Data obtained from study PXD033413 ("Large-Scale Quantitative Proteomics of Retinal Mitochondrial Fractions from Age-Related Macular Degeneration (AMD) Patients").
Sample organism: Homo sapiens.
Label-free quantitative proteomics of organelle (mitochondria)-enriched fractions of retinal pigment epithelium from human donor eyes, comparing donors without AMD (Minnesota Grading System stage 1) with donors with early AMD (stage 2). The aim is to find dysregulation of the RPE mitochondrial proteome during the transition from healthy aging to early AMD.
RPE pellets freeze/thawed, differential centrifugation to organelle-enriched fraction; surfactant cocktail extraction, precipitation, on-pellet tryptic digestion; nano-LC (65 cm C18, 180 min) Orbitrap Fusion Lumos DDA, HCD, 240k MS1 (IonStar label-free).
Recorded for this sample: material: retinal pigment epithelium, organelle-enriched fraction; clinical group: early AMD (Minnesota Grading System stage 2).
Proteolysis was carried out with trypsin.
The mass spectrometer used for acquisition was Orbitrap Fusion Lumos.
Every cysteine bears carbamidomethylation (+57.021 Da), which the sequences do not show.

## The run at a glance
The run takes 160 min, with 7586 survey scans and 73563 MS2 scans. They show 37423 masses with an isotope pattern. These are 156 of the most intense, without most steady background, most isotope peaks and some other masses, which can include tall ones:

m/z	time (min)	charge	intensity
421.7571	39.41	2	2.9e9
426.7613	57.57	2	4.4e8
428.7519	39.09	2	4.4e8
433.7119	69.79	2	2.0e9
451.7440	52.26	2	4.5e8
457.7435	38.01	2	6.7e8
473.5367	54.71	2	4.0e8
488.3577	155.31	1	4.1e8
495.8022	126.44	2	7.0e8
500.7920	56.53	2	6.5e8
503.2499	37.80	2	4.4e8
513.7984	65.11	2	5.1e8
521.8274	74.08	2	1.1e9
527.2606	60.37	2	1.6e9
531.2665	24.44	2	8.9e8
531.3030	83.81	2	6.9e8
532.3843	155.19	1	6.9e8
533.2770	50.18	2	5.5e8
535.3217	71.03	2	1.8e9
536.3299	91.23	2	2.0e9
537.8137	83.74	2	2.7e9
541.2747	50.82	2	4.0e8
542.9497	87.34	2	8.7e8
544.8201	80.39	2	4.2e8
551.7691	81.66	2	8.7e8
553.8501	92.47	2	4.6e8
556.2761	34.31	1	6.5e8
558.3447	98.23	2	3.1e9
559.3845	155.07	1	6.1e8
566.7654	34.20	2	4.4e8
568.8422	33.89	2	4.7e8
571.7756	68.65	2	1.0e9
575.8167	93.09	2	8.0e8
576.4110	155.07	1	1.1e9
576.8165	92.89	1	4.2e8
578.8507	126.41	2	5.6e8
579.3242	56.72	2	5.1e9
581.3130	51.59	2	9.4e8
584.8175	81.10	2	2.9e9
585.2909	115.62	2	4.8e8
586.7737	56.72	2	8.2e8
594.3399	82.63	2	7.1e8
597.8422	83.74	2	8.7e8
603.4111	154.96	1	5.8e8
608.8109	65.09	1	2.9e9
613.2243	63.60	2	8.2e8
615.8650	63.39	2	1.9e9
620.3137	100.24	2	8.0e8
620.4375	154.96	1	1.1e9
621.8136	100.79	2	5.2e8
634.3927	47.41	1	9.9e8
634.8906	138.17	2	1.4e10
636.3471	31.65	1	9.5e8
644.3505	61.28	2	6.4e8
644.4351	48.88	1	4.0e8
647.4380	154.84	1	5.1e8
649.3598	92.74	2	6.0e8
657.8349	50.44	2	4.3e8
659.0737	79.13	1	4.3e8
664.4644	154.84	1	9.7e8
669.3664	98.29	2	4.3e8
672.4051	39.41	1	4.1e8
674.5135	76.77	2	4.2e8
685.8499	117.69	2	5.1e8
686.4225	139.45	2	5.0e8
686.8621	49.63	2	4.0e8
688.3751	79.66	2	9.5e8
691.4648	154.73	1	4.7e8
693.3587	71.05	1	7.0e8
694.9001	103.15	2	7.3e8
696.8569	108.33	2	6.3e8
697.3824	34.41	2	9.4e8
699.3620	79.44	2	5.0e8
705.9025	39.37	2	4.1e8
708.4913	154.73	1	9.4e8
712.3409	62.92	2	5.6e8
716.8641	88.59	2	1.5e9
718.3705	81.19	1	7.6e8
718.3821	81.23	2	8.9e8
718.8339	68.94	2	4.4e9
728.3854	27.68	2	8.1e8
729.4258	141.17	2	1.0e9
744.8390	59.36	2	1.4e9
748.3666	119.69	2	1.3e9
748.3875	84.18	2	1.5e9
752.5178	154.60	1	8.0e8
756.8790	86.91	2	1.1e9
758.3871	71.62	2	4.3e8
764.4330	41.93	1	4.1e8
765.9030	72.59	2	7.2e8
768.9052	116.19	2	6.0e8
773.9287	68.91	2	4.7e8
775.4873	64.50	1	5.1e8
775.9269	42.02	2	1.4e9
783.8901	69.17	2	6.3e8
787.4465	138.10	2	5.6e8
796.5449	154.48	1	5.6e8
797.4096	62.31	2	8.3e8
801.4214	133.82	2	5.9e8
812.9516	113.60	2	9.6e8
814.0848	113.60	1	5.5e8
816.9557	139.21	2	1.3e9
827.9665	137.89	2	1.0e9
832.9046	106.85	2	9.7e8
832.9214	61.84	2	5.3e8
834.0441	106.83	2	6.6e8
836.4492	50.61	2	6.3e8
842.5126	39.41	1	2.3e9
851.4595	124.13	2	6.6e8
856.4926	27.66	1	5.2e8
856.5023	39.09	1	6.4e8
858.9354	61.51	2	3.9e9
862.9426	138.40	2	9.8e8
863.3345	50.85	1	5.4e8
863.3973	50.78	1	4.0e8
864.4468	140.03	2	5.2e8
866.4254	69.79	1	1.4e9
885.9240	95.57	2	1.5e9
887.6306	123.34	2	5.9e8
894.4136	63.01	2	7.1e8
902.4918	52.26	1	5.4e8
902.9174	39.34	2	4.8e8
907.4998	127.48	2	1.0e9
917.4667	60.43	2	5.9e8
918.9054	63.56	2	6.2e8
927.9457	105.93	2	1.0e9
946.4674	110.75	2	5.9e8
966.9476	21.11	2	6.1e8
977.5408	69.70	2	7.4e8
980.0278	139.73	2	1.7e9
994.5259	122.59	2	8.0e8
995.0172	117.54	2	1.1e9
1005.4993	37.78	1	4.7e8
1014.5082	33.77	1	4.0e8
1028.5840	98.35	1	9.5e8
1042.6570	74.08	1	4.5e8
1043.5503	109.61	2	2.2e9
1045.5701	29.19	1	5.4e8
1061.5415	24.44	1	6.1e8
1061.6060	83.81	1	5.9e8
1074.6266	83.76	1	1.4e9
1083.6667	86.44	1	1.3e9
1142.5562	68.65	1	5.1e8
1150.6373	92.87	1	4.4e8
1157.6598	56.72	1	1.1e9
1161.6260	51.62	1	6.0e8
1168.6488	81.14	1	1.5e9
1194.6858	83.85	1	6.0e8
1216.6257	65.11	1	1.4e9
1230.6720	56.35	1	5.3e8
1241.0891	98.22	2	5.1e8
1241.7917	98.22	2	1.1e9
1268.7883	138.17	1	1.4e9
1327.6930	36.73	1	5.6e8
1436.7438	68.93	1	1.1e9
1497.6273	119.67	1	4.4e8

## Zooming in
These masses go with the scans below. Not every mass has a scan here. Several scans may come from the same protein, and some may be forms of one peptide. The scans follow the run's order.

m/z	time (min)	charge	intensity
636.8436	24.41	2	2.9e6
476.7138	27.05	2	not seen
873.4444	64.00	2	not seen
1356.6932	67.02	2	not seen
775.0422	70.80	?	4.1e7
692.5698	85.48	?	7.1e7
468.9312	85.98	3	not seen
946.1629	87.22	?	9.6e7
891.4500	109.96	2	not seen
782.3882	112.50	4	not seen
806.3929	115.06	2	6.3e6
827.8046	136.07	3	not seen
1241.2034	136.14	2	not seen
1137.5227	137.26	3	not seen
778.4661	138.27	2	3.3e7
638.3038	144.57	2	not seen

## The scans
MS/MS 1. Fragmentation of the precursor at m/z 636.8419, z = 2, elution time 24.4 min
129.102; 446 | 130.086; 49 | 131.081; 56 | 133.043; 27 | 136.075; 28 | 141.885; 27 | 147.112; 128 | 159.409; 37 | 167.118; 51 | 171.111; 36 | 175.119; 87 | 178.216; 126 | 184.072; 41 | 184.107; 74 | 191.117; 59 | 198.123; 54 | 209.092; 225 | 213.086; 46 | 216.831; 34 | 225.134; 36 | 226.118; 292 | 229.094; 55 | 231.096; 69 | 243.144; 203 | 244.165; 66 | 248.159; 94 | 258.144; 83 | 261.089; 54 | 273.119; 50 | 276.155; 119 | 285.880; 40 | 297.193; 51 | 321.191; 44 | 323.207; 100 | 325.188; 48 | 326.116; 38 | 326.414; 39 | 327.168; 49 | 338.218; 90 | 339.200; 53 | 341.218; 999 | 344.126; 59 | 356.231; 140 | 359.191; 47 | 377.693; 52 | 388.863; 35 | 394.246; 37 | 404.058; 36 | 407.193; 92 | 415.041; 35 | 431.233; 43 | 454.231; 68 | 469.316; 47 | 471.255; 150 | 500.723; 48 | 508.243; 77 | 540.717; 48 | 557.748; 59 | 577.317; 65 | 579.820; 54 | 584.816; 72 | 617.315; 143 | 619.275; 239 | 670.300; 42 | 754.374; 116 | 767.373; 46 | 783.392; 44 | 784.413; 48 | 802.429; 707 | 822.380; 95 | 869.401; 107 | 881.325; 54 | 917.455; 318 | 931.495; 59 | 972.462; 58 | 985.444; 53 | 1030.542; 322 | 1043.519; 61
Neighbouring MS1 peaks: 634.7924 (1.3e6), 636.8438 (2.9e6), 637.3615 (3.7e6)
Rank 1: NKLDPQTVETK
Match probability: 0.99
From: a variant or close relative of Active breakpoint cluster region-related protein (ABR, Q12979)
Fragment assignments:
129.102	y1-H2O
130.086	y1-NH3
147.112	y1
225.134	b2-H2O
226.118	b2-NH3
243.144	b2
248.159	y2
327.168	int PQT
338.218	b3-H2O
339.200	b3-NH3
356.231	b3
359.191	y3-H2O
454.231	b4-NH3
471.255	b4
577.317	y5
579.820	y10++
784.413	y7-H2O
802.429	y7
917.455	y8
1030.542	y9

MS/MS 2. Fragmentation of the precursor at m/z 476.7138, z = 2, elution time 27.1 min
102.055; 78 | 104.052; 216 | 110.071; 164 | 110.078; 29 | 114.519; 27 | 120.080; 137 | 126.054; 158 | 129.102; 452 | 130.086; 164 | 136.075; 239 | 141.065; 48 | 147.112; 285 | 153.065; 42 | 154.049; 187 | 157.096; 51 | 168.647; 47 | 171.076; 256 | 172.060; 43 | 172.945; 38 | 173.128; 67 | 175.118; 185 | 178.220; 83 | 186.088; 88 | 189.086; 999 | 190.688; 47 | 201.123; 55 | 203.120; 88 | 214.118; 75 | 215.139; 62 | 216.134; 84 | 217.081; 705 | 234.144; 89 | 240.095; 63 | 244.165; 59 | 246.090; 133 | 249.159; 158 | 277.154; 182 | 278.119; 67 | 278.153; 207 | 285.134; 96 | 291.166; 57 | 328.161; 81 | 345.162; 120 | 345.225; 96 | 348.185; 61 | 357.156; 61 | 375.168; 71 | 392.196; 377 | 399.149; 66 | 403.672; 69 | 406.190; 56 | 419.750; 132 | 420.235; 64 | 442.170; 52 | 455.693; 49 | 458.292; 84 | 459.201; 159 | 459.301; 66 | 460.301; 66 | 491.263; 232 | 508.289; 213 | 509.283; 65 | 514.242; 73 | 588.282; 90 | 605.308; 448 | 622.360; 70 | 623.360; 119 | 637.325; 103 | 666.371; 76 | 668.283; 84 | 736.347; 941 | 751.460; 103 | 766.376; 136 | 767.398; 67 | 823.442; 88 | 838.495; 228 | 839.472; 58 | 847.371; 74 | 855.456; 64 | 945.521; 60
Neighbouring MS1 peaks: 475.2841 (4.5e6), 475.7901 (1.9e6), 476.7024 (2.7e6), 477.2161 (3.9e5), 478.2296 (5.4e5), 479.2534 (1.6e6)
Rank 1: SEMNVNMK
Match probability: 0.99
From: Hepatocyte growth factor receptor (MET, P08581)
Fragment assignments:
102.055	Imm-E
104.052	Imm-M
129.102	y1-H2O
130.086	y1-NH3
147.112	y1
189.086	a2
214.118	int NV
217.081	b2
246.090	int MN
278.153	y2
328.161	int NVN
375.168	y3-NH3
392.196	y3
459.201	int MNVN
491.263	y4
588.282	y5-NH3
605.308	y5
736.347	y6
847.371	y7-H2O

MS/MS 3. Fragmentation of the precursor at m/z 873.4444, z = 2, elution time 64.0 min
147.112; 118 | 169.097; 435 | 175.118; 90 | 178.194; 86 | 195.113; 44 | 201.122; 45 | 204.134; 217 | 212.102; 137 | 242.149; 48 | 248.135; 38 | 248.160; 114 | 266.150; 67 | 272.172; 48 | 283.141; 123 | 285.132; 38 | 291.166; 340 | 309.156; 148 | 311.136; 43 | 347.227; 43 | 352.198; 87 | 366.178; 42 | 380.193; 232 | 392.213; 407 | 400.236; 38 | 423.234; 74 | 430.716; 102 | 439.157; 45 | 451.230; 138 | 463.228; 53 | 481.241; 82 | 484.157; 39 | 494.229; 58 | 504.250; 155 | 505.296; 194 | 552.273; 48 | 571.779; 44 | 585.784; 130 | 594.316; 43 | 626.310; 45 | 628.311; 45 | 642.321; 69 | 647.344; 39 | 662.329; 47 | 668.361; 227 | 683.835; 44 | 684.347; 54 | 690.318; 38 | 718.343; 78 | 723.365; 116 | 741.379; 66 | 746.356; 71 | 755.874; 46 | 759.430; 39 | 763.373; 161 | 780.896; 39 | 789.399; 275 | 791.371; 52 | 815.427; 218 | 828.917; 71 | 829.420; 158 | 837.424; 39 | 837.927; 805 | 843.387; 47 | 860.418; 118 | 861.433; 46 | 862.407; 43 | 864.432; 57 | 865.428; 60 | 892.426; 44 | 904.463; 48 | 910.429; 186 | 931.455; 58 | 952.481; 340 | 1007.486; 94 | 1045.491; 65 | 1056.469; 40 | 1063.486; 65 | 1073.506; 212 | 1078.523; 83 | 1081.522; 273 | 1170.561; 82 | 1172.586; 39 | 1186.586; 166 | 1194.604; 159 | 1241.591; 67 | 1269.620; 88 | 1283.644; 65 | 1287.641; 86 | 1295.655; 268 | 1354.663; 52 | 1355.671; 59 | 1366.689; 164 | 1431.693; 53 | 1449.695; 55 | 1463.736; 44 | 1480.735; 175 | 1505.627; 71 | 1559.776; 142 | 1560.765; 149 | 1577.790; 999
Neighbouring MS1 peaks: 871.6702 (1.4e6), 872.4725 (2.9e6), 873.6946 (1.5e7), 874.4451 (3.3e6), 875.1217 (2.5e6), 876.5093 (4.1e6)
Rank 1: APPNATLEHFYLTSGK
Match probability: 0.99
From: Ceramide synthase 2 (CERS2, Q96G23)
Fragment assignments:
147.112	y1
169.097	b2
195.113	int PP
204.134	y2
212.102	int PN
248.135	b3-H2O
266.150	b3
283.141	int PNA
285.132	int HF
291.166	y3
309.156	int PPN
311.136	int FY
352.198	a4
380.193	b4
392.213	y4
423.234	a5
451.230	b5
481.241	int TLEH
505.296	y5
552.273	b6
626.310	int PNATLE
647.344	b7-H2O
668.361	y6
763.373	b14-NH3++
780.896	y14-NH3++
789.399	y14++
815.427	y7
828.917	y15-H2O++
829.420	y15-NH3++
837.927	y15++
864.432	prec-H2O++
931.455	b9
952.481	y8
1078.523	b10
1081.522	y9
1194.604	y10
1241.591	b11
1295.655	y11
1354.663	b12
1355.671	b12 M+1
1366.689	y12
1463.736	y13-NH3
1480.735	y13
1559.776	y14-H2O
1560.765	y14-NH3
1577.790	y14

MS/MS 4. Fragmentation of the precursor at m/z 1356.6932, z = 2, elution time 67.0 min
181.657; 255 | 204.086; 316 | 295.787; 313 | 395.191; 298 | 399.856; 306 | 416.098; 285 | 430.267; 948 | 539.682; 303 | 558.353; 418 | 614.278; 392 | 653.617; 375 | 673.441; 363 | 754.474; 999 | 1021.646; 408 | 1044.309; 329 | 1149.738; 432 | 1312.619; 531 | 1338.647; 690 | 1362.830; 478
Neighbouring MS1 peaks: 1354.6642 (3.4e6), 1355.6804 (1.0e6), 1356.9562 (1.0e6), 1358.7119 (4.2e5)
Rank 1: SNPSEVVEFTTCPDKPGIPVKPSVK
Match probability: 0.90
From: Fibronectin type-III domain-containing protein 3A (FNDC3A, Q9Y2H6)
Fragment assignments:
430.267	y4
558.353	y5
614.278	b6
754.474	y7
1021.646	y10
1149.738	y11

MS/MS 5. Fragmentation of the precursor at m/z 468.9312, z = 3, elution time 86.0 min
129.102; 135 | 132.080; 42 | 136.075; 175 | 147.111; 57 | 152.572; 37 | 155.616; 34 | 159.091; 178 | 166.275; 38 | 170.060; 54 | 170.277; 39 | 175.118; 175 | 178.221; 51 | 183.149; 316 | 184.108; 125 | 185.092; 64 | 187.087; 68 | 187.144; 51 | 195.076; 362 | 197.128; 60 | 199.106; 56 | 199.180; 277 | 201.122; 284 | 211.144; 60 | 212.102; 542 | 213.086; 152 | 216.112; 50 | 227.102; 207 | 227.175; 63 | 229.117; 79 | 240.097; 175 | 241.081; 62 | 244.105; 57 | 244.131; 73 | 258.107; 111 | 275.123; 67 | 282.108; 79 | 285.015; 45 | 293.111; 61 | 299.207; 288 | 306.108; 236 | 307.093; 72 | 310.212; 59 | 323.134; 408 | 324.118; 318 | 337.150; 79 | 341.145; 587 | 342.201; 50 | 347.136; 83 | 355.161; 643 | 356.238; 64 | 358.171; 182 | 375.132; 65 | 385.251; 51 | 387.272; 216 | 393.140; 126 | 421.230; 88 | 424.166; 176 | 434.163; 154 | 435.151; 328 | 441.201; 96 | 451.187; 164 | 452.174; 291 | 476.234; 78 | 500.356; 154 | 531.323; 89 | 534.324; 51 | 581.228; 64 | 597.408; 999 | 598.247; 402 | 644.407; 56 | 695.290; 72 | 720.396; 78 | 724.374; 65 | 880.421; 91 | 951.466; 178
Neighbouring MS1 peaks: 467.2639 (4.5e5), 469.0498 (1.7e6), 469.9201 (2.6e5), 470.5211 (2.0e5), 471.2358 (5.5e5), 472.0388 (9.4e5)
Rank 1: NPEQEPIPIVLR
Match probability: 0.99
From: Rho GTPase-activating protein 1 (ARHGAP1, Q07960)
Fragment assignments:
175.118	y1
183.149	int PI-CO
184.108	a2
195.076	b2-NH3
199.106	int PE-CO
211.144	int PI
212.102	b2
227.102	int PE
240.097	int EQ-H2O
258.107	int EQ
299.207	y5++
310.212	int PIV
323.134	b3-H2O
324.118	b3-NH3
337.150	int PEQ-H2O
341.145	b3
355.161	int PEQ
387.272	y3
452.174	b4-NH3
500.356	y4
597.408	y5
598.247	b5

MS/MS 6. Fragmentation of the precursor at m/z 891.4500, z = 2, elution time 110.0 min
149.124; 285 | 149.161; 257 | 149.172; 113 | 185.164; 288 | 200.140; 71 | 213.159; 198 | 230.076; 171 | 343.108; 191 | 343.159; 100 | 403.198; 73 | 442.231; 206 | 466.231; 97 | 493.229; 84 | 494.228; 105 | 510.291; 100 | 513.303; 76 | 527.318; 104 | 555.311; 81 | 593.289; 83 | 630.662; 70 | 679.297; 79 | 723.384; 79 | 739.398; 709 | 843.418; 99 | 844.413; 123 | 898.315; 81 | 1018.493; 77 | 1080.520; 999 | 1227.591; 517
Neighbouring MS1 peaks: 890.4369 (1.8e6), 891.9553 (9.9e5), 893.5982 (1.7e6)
Rank 1: LVDNIFPEDPED[Dehydrated]GLVK
Match probability: 0.35
Other possibilities: something unlisted, 0.65
From: Protein EFR3 homolog B (EFR3B, Q9Y2G0), if the peptide is right
Fragment assignments:
185.164	a2
213.159	b2
230.076	int DN
343.159	int DNI
442.231	b4
513.303	y5
527.318	a5
555.311	b5
593.289	int PED[Dehydrated]GLV
739.398	y7
1080.520	y10
1227.591	y11

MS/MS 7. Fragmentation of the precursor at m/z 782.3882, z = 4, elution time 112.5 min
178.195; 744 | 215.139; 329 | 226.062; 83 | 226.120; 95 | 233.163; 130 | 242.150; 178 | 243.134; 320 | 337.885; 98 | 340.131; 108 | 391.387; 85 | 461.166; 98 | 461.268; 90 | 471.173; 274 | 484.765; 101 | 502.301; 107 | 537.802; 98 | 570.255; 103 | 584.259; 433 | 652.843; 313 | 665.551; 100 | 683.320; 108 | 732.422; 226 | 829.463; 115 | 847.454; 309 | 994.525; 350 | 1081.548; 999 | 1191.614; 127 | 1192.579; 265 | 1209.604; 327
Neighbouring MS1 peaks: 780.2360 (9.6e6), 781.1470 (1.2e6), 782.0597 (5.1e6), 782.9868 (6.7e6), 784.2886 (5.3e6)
Rank 1: no confident match

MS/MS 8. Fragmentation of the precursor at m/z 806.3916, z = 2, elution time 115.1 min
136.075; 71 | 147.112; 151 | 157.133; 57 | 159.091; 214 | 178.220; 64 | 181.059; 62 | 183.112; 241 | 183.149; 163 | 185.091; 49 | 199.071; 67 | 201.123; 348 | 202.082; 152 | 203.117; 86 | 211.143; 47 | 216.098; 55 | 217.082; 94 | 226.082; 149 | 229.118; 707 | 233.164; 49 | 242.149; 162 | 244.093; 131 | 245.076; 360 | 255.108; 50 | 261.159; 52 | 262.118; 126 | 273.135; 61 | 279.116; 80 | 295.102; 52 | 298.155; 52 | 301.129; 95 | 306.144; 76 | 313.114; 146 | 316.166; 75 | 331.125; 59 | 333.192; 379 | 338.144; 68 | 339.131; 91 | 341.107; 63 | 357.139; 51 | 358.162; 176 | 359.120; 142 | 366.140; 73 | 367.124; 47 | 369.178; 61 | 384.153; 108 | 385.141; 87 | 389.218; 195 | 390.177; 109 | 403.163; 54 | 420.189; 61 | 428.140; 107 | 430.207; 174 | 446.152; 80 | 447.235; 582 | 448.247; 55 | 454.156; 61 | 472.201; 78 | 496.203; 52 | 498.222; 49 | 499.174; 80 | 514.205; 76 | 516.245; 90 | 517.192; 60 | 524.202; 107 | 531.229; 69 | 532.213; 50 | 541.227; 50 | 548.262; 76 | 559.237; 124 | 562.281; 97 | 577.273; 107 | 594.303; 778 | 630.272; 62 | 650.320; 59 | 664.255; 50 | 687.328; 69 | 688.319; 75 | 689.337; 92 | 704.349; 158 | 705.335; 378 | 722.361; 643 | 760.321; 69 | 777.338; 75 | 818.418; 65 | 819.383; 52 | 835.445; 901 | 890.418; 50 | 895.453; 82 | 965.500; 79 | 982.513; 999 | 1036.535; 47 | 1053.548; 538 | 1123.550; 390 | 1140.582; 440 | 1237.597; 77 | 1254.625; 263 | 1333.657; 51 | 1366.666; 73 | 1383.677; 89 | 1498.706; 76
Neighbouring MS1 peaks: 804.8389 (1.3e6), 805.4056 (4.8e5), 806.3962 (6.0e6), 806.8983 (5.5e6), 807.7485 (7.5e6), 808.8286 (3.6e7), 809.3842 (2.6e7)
Rank 1: LDENSAFLQFNWK
Match probability: 0.99
From: Spectrin alpha chain, non-erythrocytic 1 (SPTAN1, Q13813)
Fragment assignments:
147.112	y1
159.091	Imm-W
201.123	a2
202.082	int NS
216.098	int EN-CO
217.082	int DE-CO
226.082	int EN-H2O
229.118	b2
233.164	int FL-CO
242.149	int LQ
244.093	int EN
245.076	int DE
261.159	int FL
262.118	int FN
273.135	int NW-CO
301.129	int NW
306.144	int SAF
313.114	int ENS-H2O
316.166	y2-NH3
331.125	int ENS
333.192	y2
341.107	int DEN-H2O
358.162	b3
359.120	int DEN
389.218	int FLQ
390.177	int QFN
420.189	int NSAF
430.207	y3-NH3
446.152	int DENS
447.235	y3
472.201	b4
541.227	b5-H2O
559.237	b5
562.281	y9-NH3++
577.273	y4-NH3
594.303	y4
630.272	b6
705.335	y5-NH3
722.361	y5
760.321	b7-NH3
777.338	b7
818.418	y6-NH3
835.445	y6
890.418	b8
965.500	y7-NH3
982.513	y7
1036.535	y8-NH3
1053.548	y8
1123.550	y9-NH3
1140.582	y9
1237.597	y10-NH3
1254.625	y10
1383.677	y11
1498.706	y12

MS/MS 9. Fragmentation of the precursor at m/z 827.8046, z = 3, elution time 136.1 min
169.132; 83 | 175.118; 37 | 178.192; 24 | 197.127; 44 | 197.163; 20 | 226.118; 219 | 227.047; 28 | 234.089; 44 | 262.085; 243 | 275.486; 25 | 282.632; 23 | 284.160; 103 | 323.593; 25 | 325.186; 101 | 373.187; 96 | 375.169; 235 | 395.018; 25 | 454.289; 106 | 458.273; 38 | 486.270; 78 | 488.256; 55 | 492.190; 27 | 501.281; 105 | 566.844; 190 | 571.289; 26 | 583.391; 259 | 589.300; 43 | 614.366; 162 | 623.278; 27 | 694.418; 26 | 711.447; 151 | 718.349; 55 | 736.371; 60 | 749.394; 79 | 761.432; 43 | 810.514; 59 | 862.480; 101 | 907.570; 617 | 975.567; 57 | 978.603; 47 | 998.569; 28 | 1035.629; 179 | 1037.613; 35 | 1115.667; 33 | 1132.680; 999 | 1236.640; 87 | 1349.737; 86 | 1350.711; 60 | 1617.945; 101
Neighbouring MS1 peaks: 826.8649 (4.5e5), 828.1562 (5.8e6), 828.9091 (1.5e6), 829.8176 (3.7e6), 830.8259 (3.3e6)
Rank 1: TCLITFKPGAFIPGAPVQPVVLR
Match probability: 0.99
From: Lysophosphatidylcholine acyltransferase 1 (LPCAT1, Q8NF37)
Fragment assignments:
169.132	int PV-CO
175.118	y1
197.127	int PV
226.118	int QP
234.089	a2
262.085	b2
325.186	int PVQ
373.187	int PGAF
375.169	b3
454.289	y8++
486.270	int PGAFI
488.256	b4
566.844	y11++
571.289	b5-H2O
583.391	y5
589.300	b5
694.418	y6-NH3
711.447	y6
736.371	b6
810.514	y7
907.570	y8
978.603	y9
1035.629	y10
1132.680	y11
1236.640	b11
1349.737	b12
1617.945	y16

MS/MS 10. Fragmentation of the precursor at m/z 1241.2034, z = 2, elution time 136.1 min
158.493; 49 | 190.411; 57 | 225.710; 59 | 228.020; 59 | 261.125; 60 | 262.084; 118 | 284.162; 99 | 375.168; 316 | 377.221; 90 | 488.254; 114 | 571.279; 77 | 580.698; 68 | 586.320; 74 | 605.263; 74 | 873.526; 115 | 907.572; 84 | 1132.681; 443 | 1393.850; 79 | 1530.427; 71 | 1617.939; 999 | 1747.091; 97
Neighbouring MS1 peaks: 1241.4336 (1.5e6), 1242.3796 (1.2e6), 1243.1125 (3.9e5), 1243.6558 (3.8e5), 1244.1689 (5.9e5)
Same neutral mass as scan 9, at another charge and at about the same time. Shared peaks include that scan's b2, b3, b4, y8, y11 and y16.
Rank 1: TCLITFKPGAFIPGAPVQPVVLR
Match probability: 0.90
From: Lysophosphatidylcholine acyltransferase 1 (LPCAT1, Q8NF37)
Fragment assignments:
262.084	b2
375.168	b3
488.254	b4
873.526	y17++
907.572	y8
1132.681	y11
1617.939	y16

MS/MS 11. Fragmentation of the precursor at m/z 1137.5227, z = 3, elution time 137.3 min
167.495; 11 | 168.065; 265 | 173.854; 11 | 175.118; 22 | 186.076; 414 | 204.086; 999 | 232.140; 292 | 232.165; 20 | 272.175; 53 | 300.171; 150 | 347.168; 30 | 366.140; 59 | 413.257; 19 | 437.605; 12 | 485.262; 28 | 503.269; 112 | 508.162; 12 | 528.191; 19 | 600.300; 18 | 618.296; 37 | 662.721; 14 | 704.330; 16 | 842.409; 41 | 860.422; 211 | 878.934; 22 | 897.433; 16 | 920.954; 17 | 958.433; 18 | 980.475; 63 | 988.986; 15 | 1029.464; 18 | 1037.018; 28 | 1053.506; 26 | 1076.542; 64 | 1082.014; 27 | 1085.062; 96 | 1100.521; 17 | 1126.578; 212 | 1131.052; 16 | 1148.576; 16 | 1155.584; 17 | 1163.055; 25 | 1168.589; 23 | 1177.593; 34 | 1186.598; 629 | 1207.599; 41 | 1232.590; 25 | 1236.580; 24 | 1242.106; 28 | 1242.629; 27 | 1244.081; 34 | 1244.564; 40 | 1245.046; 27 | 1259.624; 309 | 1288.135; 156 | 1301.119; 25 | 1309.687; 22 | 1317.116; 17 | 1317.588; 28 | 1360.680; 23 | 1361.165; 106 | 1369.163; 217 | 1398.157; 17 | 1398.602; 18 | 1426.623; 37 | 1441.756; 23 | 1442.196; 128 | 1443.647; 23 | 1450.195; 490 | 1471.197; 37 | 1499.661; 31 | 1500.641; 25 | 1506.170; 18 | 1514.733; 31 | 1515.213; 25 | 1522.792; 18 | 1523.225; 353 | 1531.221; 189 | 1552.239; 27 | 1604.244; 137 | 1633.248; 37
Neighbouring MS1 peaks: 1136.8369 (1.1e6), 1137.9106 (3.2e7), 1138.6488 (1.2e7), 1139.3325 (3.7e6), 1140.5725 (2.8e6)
Rank 1: LWLPVN[Glycan:HexNAc3Hex3Fuc1]LTWADLEDRDGR
Match probability: 0.90
From: Ceramide synthase 2 (CERS2, Q96G23)
Fragment assignments:
168.065	oxonium HexNAc-2H2O
175.118	y1
186.076	oxonium HexNAc-H2O
204.086	oxonium HexNAc
232.140	y2
272.175	a2
300.171	b2
347.168	y3
366.140	oxonium HexHexNAc
413.257	b3
485.262	y4-H2O
503.269	y4
528.191	oxonium Hex2HexNAc
618.296	y5
842.409	y7-H2O
860.422	y7
878.934	y15++
958.433	y8-NH3
988.986	b17-H2O++
1029.464	y9-NH3
1085.062	Y0++
1186.598	Y1++
1259.624	Y1+Fuc++
1288.135	Y2++
1309.687	b11
1361.165	Y2+Fuc++
1369.163	Y3++
1450.195	Y4++
1531.221	Y5++

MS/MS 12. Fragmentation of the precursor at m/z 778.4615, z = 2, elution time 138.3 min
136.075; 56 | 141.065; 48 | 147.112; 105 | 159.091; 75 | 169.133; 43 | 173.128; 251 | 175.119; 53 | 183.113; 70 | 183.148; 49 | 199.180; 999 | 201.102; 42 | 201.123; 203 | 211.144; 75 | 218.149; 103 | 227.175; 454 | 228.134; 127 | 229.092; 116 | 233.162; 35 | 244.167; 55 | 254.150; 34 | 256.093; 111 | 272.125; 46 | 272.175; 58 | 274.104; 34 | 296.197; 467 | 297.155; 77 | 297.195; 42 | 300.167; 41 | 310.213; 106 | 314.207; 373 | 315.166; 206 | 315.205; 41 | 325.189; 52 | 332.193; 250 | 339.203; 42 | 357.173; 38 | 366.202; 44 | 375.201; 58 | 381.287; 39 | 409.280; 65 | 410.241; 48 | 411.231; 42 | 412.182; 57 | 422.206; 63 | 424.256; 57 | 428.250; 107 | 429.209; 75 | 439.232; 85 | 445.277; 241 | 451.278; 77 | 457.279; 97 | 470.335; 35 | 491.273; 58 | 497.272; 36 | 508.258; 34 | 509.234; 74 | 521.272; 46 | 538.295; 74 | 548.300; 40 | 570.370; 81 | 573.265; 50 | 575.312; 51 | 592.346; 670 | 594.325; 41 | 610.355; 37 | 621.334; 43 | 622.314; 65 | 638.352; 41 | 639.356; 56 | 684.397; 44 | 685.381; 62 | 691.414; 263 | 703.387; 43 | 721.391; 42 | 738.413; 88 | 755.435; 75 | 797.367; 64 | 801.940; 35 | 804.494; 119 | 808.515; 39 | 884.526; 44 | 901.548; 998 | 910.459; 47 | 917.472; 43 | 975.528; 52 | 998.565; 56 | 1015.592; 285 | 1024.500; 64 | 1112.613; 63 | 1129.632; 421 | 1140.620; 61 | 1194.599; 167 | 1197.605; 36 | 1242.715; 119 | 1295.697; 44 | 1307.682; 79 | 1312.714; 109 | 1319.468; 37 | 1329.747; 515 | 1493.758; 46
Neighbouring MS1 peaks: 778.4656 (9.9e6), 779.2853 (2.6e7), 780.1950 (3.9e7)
Rank 1: IISINNPLVFLNAK
Match probability: 0.99
From: Anion exchange transporter (SLC26A7, Q8TE54)
Fragment assignments:
147.112	y1
183.148	int PL-CO
199.180	a2
201.123	y2-NH3
211.144	int PL
218.149	y2
227.175	b2
228.134	int IN
229.092	int NN
296.197	b3-H2O
310.213	int PLV
314.207	b3
315.166	y3-NH3
325.189	int NPL
332.193	y3
375.201	int FLN
409.280	b4-H2O
424.256	int NPLV
428.250	y4-NH3
429.209	int SINN
439.232	int INNP
445.277	y4
451.278	y8++
457.279	int PLVF
575.312	y5-NH3
592.346	y5
638.352	b6-NH3
691.414	y6
804.494	y7
884.526	y8-NH3
901.548	y8
998.565	y9-NH3
1015.592	y9
1112.613	y10-NH3
1129.632	y10
1242.715	y11
1312.714	y12-NH3
1329.747	y12

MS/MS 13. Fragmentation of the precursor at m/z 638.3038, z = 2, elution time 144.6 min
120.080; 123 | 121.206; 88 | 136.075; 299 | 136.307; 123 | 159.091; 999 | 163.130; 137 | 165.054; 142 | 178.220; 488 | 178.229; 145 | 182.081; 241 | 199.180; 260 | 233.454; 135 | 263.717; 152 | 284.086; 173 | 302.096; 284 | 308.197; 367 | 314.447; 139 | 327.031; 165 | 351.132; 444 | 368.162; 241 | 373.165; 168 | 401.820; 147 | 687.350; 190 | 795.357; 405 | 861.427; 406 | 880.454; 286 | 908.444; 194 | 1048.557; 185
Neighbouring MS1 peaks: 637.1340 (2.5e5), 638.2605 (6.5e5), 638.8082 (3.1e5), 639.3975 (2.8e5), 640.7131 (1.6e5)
Rank 1: YFGTNSVICSK
Match probability: 0.60
Other possibilities: something unlisted, 0.40
From: Small ribosomal subunit protein mS31 (MRPS31, Q92665), if the peptide is right
Fragment assignments:
120.080	Imm-F
136.075	Imm-Y
368.162	b3
908.444	y8

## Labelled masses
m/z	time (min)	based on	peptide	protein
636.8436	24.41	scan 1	NKLDPQTVETK	a variant or close relative of ABR
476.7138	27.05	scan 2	SEMNVNMK	MET
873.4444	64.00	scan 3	APPNATLEHFYLTSGK	CERS2
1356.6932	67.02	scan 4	SNPSEVVEFTTCPDKPGIPVKPSVK	FNDC3A
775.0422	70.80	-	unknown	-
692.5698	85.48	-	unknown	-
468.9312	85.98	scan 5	NPEQEPIPIVLR	ARHGAP1
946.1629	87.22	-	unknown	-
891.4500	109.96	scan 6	LVDNIFPEDPED[Dehydrated]GLVK (only a guess)	EFR3B, if the peptide is right
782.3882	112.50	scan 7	unknown	-
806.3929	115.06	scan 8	LDENSAFLQFNWK	SPTAN1
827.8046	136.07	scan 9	TCLITFKPGAFIPGAPVQPVVLR	LPCAT1
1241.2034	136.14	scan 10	TCLITFKPGAFIPGAPVQPVVLR	LPCAT1
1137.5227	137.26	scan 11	LWLPVN[Glycan:HexNAc3Hex3Fuc1]LTWADLEDRDGR	CERS2
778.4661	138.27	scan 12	IISINNPLVFLNAK	SLC26A7
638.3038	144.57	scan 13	YFGTNSVICSK (uncertain)	MRPS31, if the peptide is right

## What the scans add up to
- Scans 3 and 11: 2 peptides of Ceramide synthase 2 (CERS2, Q96G23). These scans cover residues 14-31 and 78-93 of its 380 residues.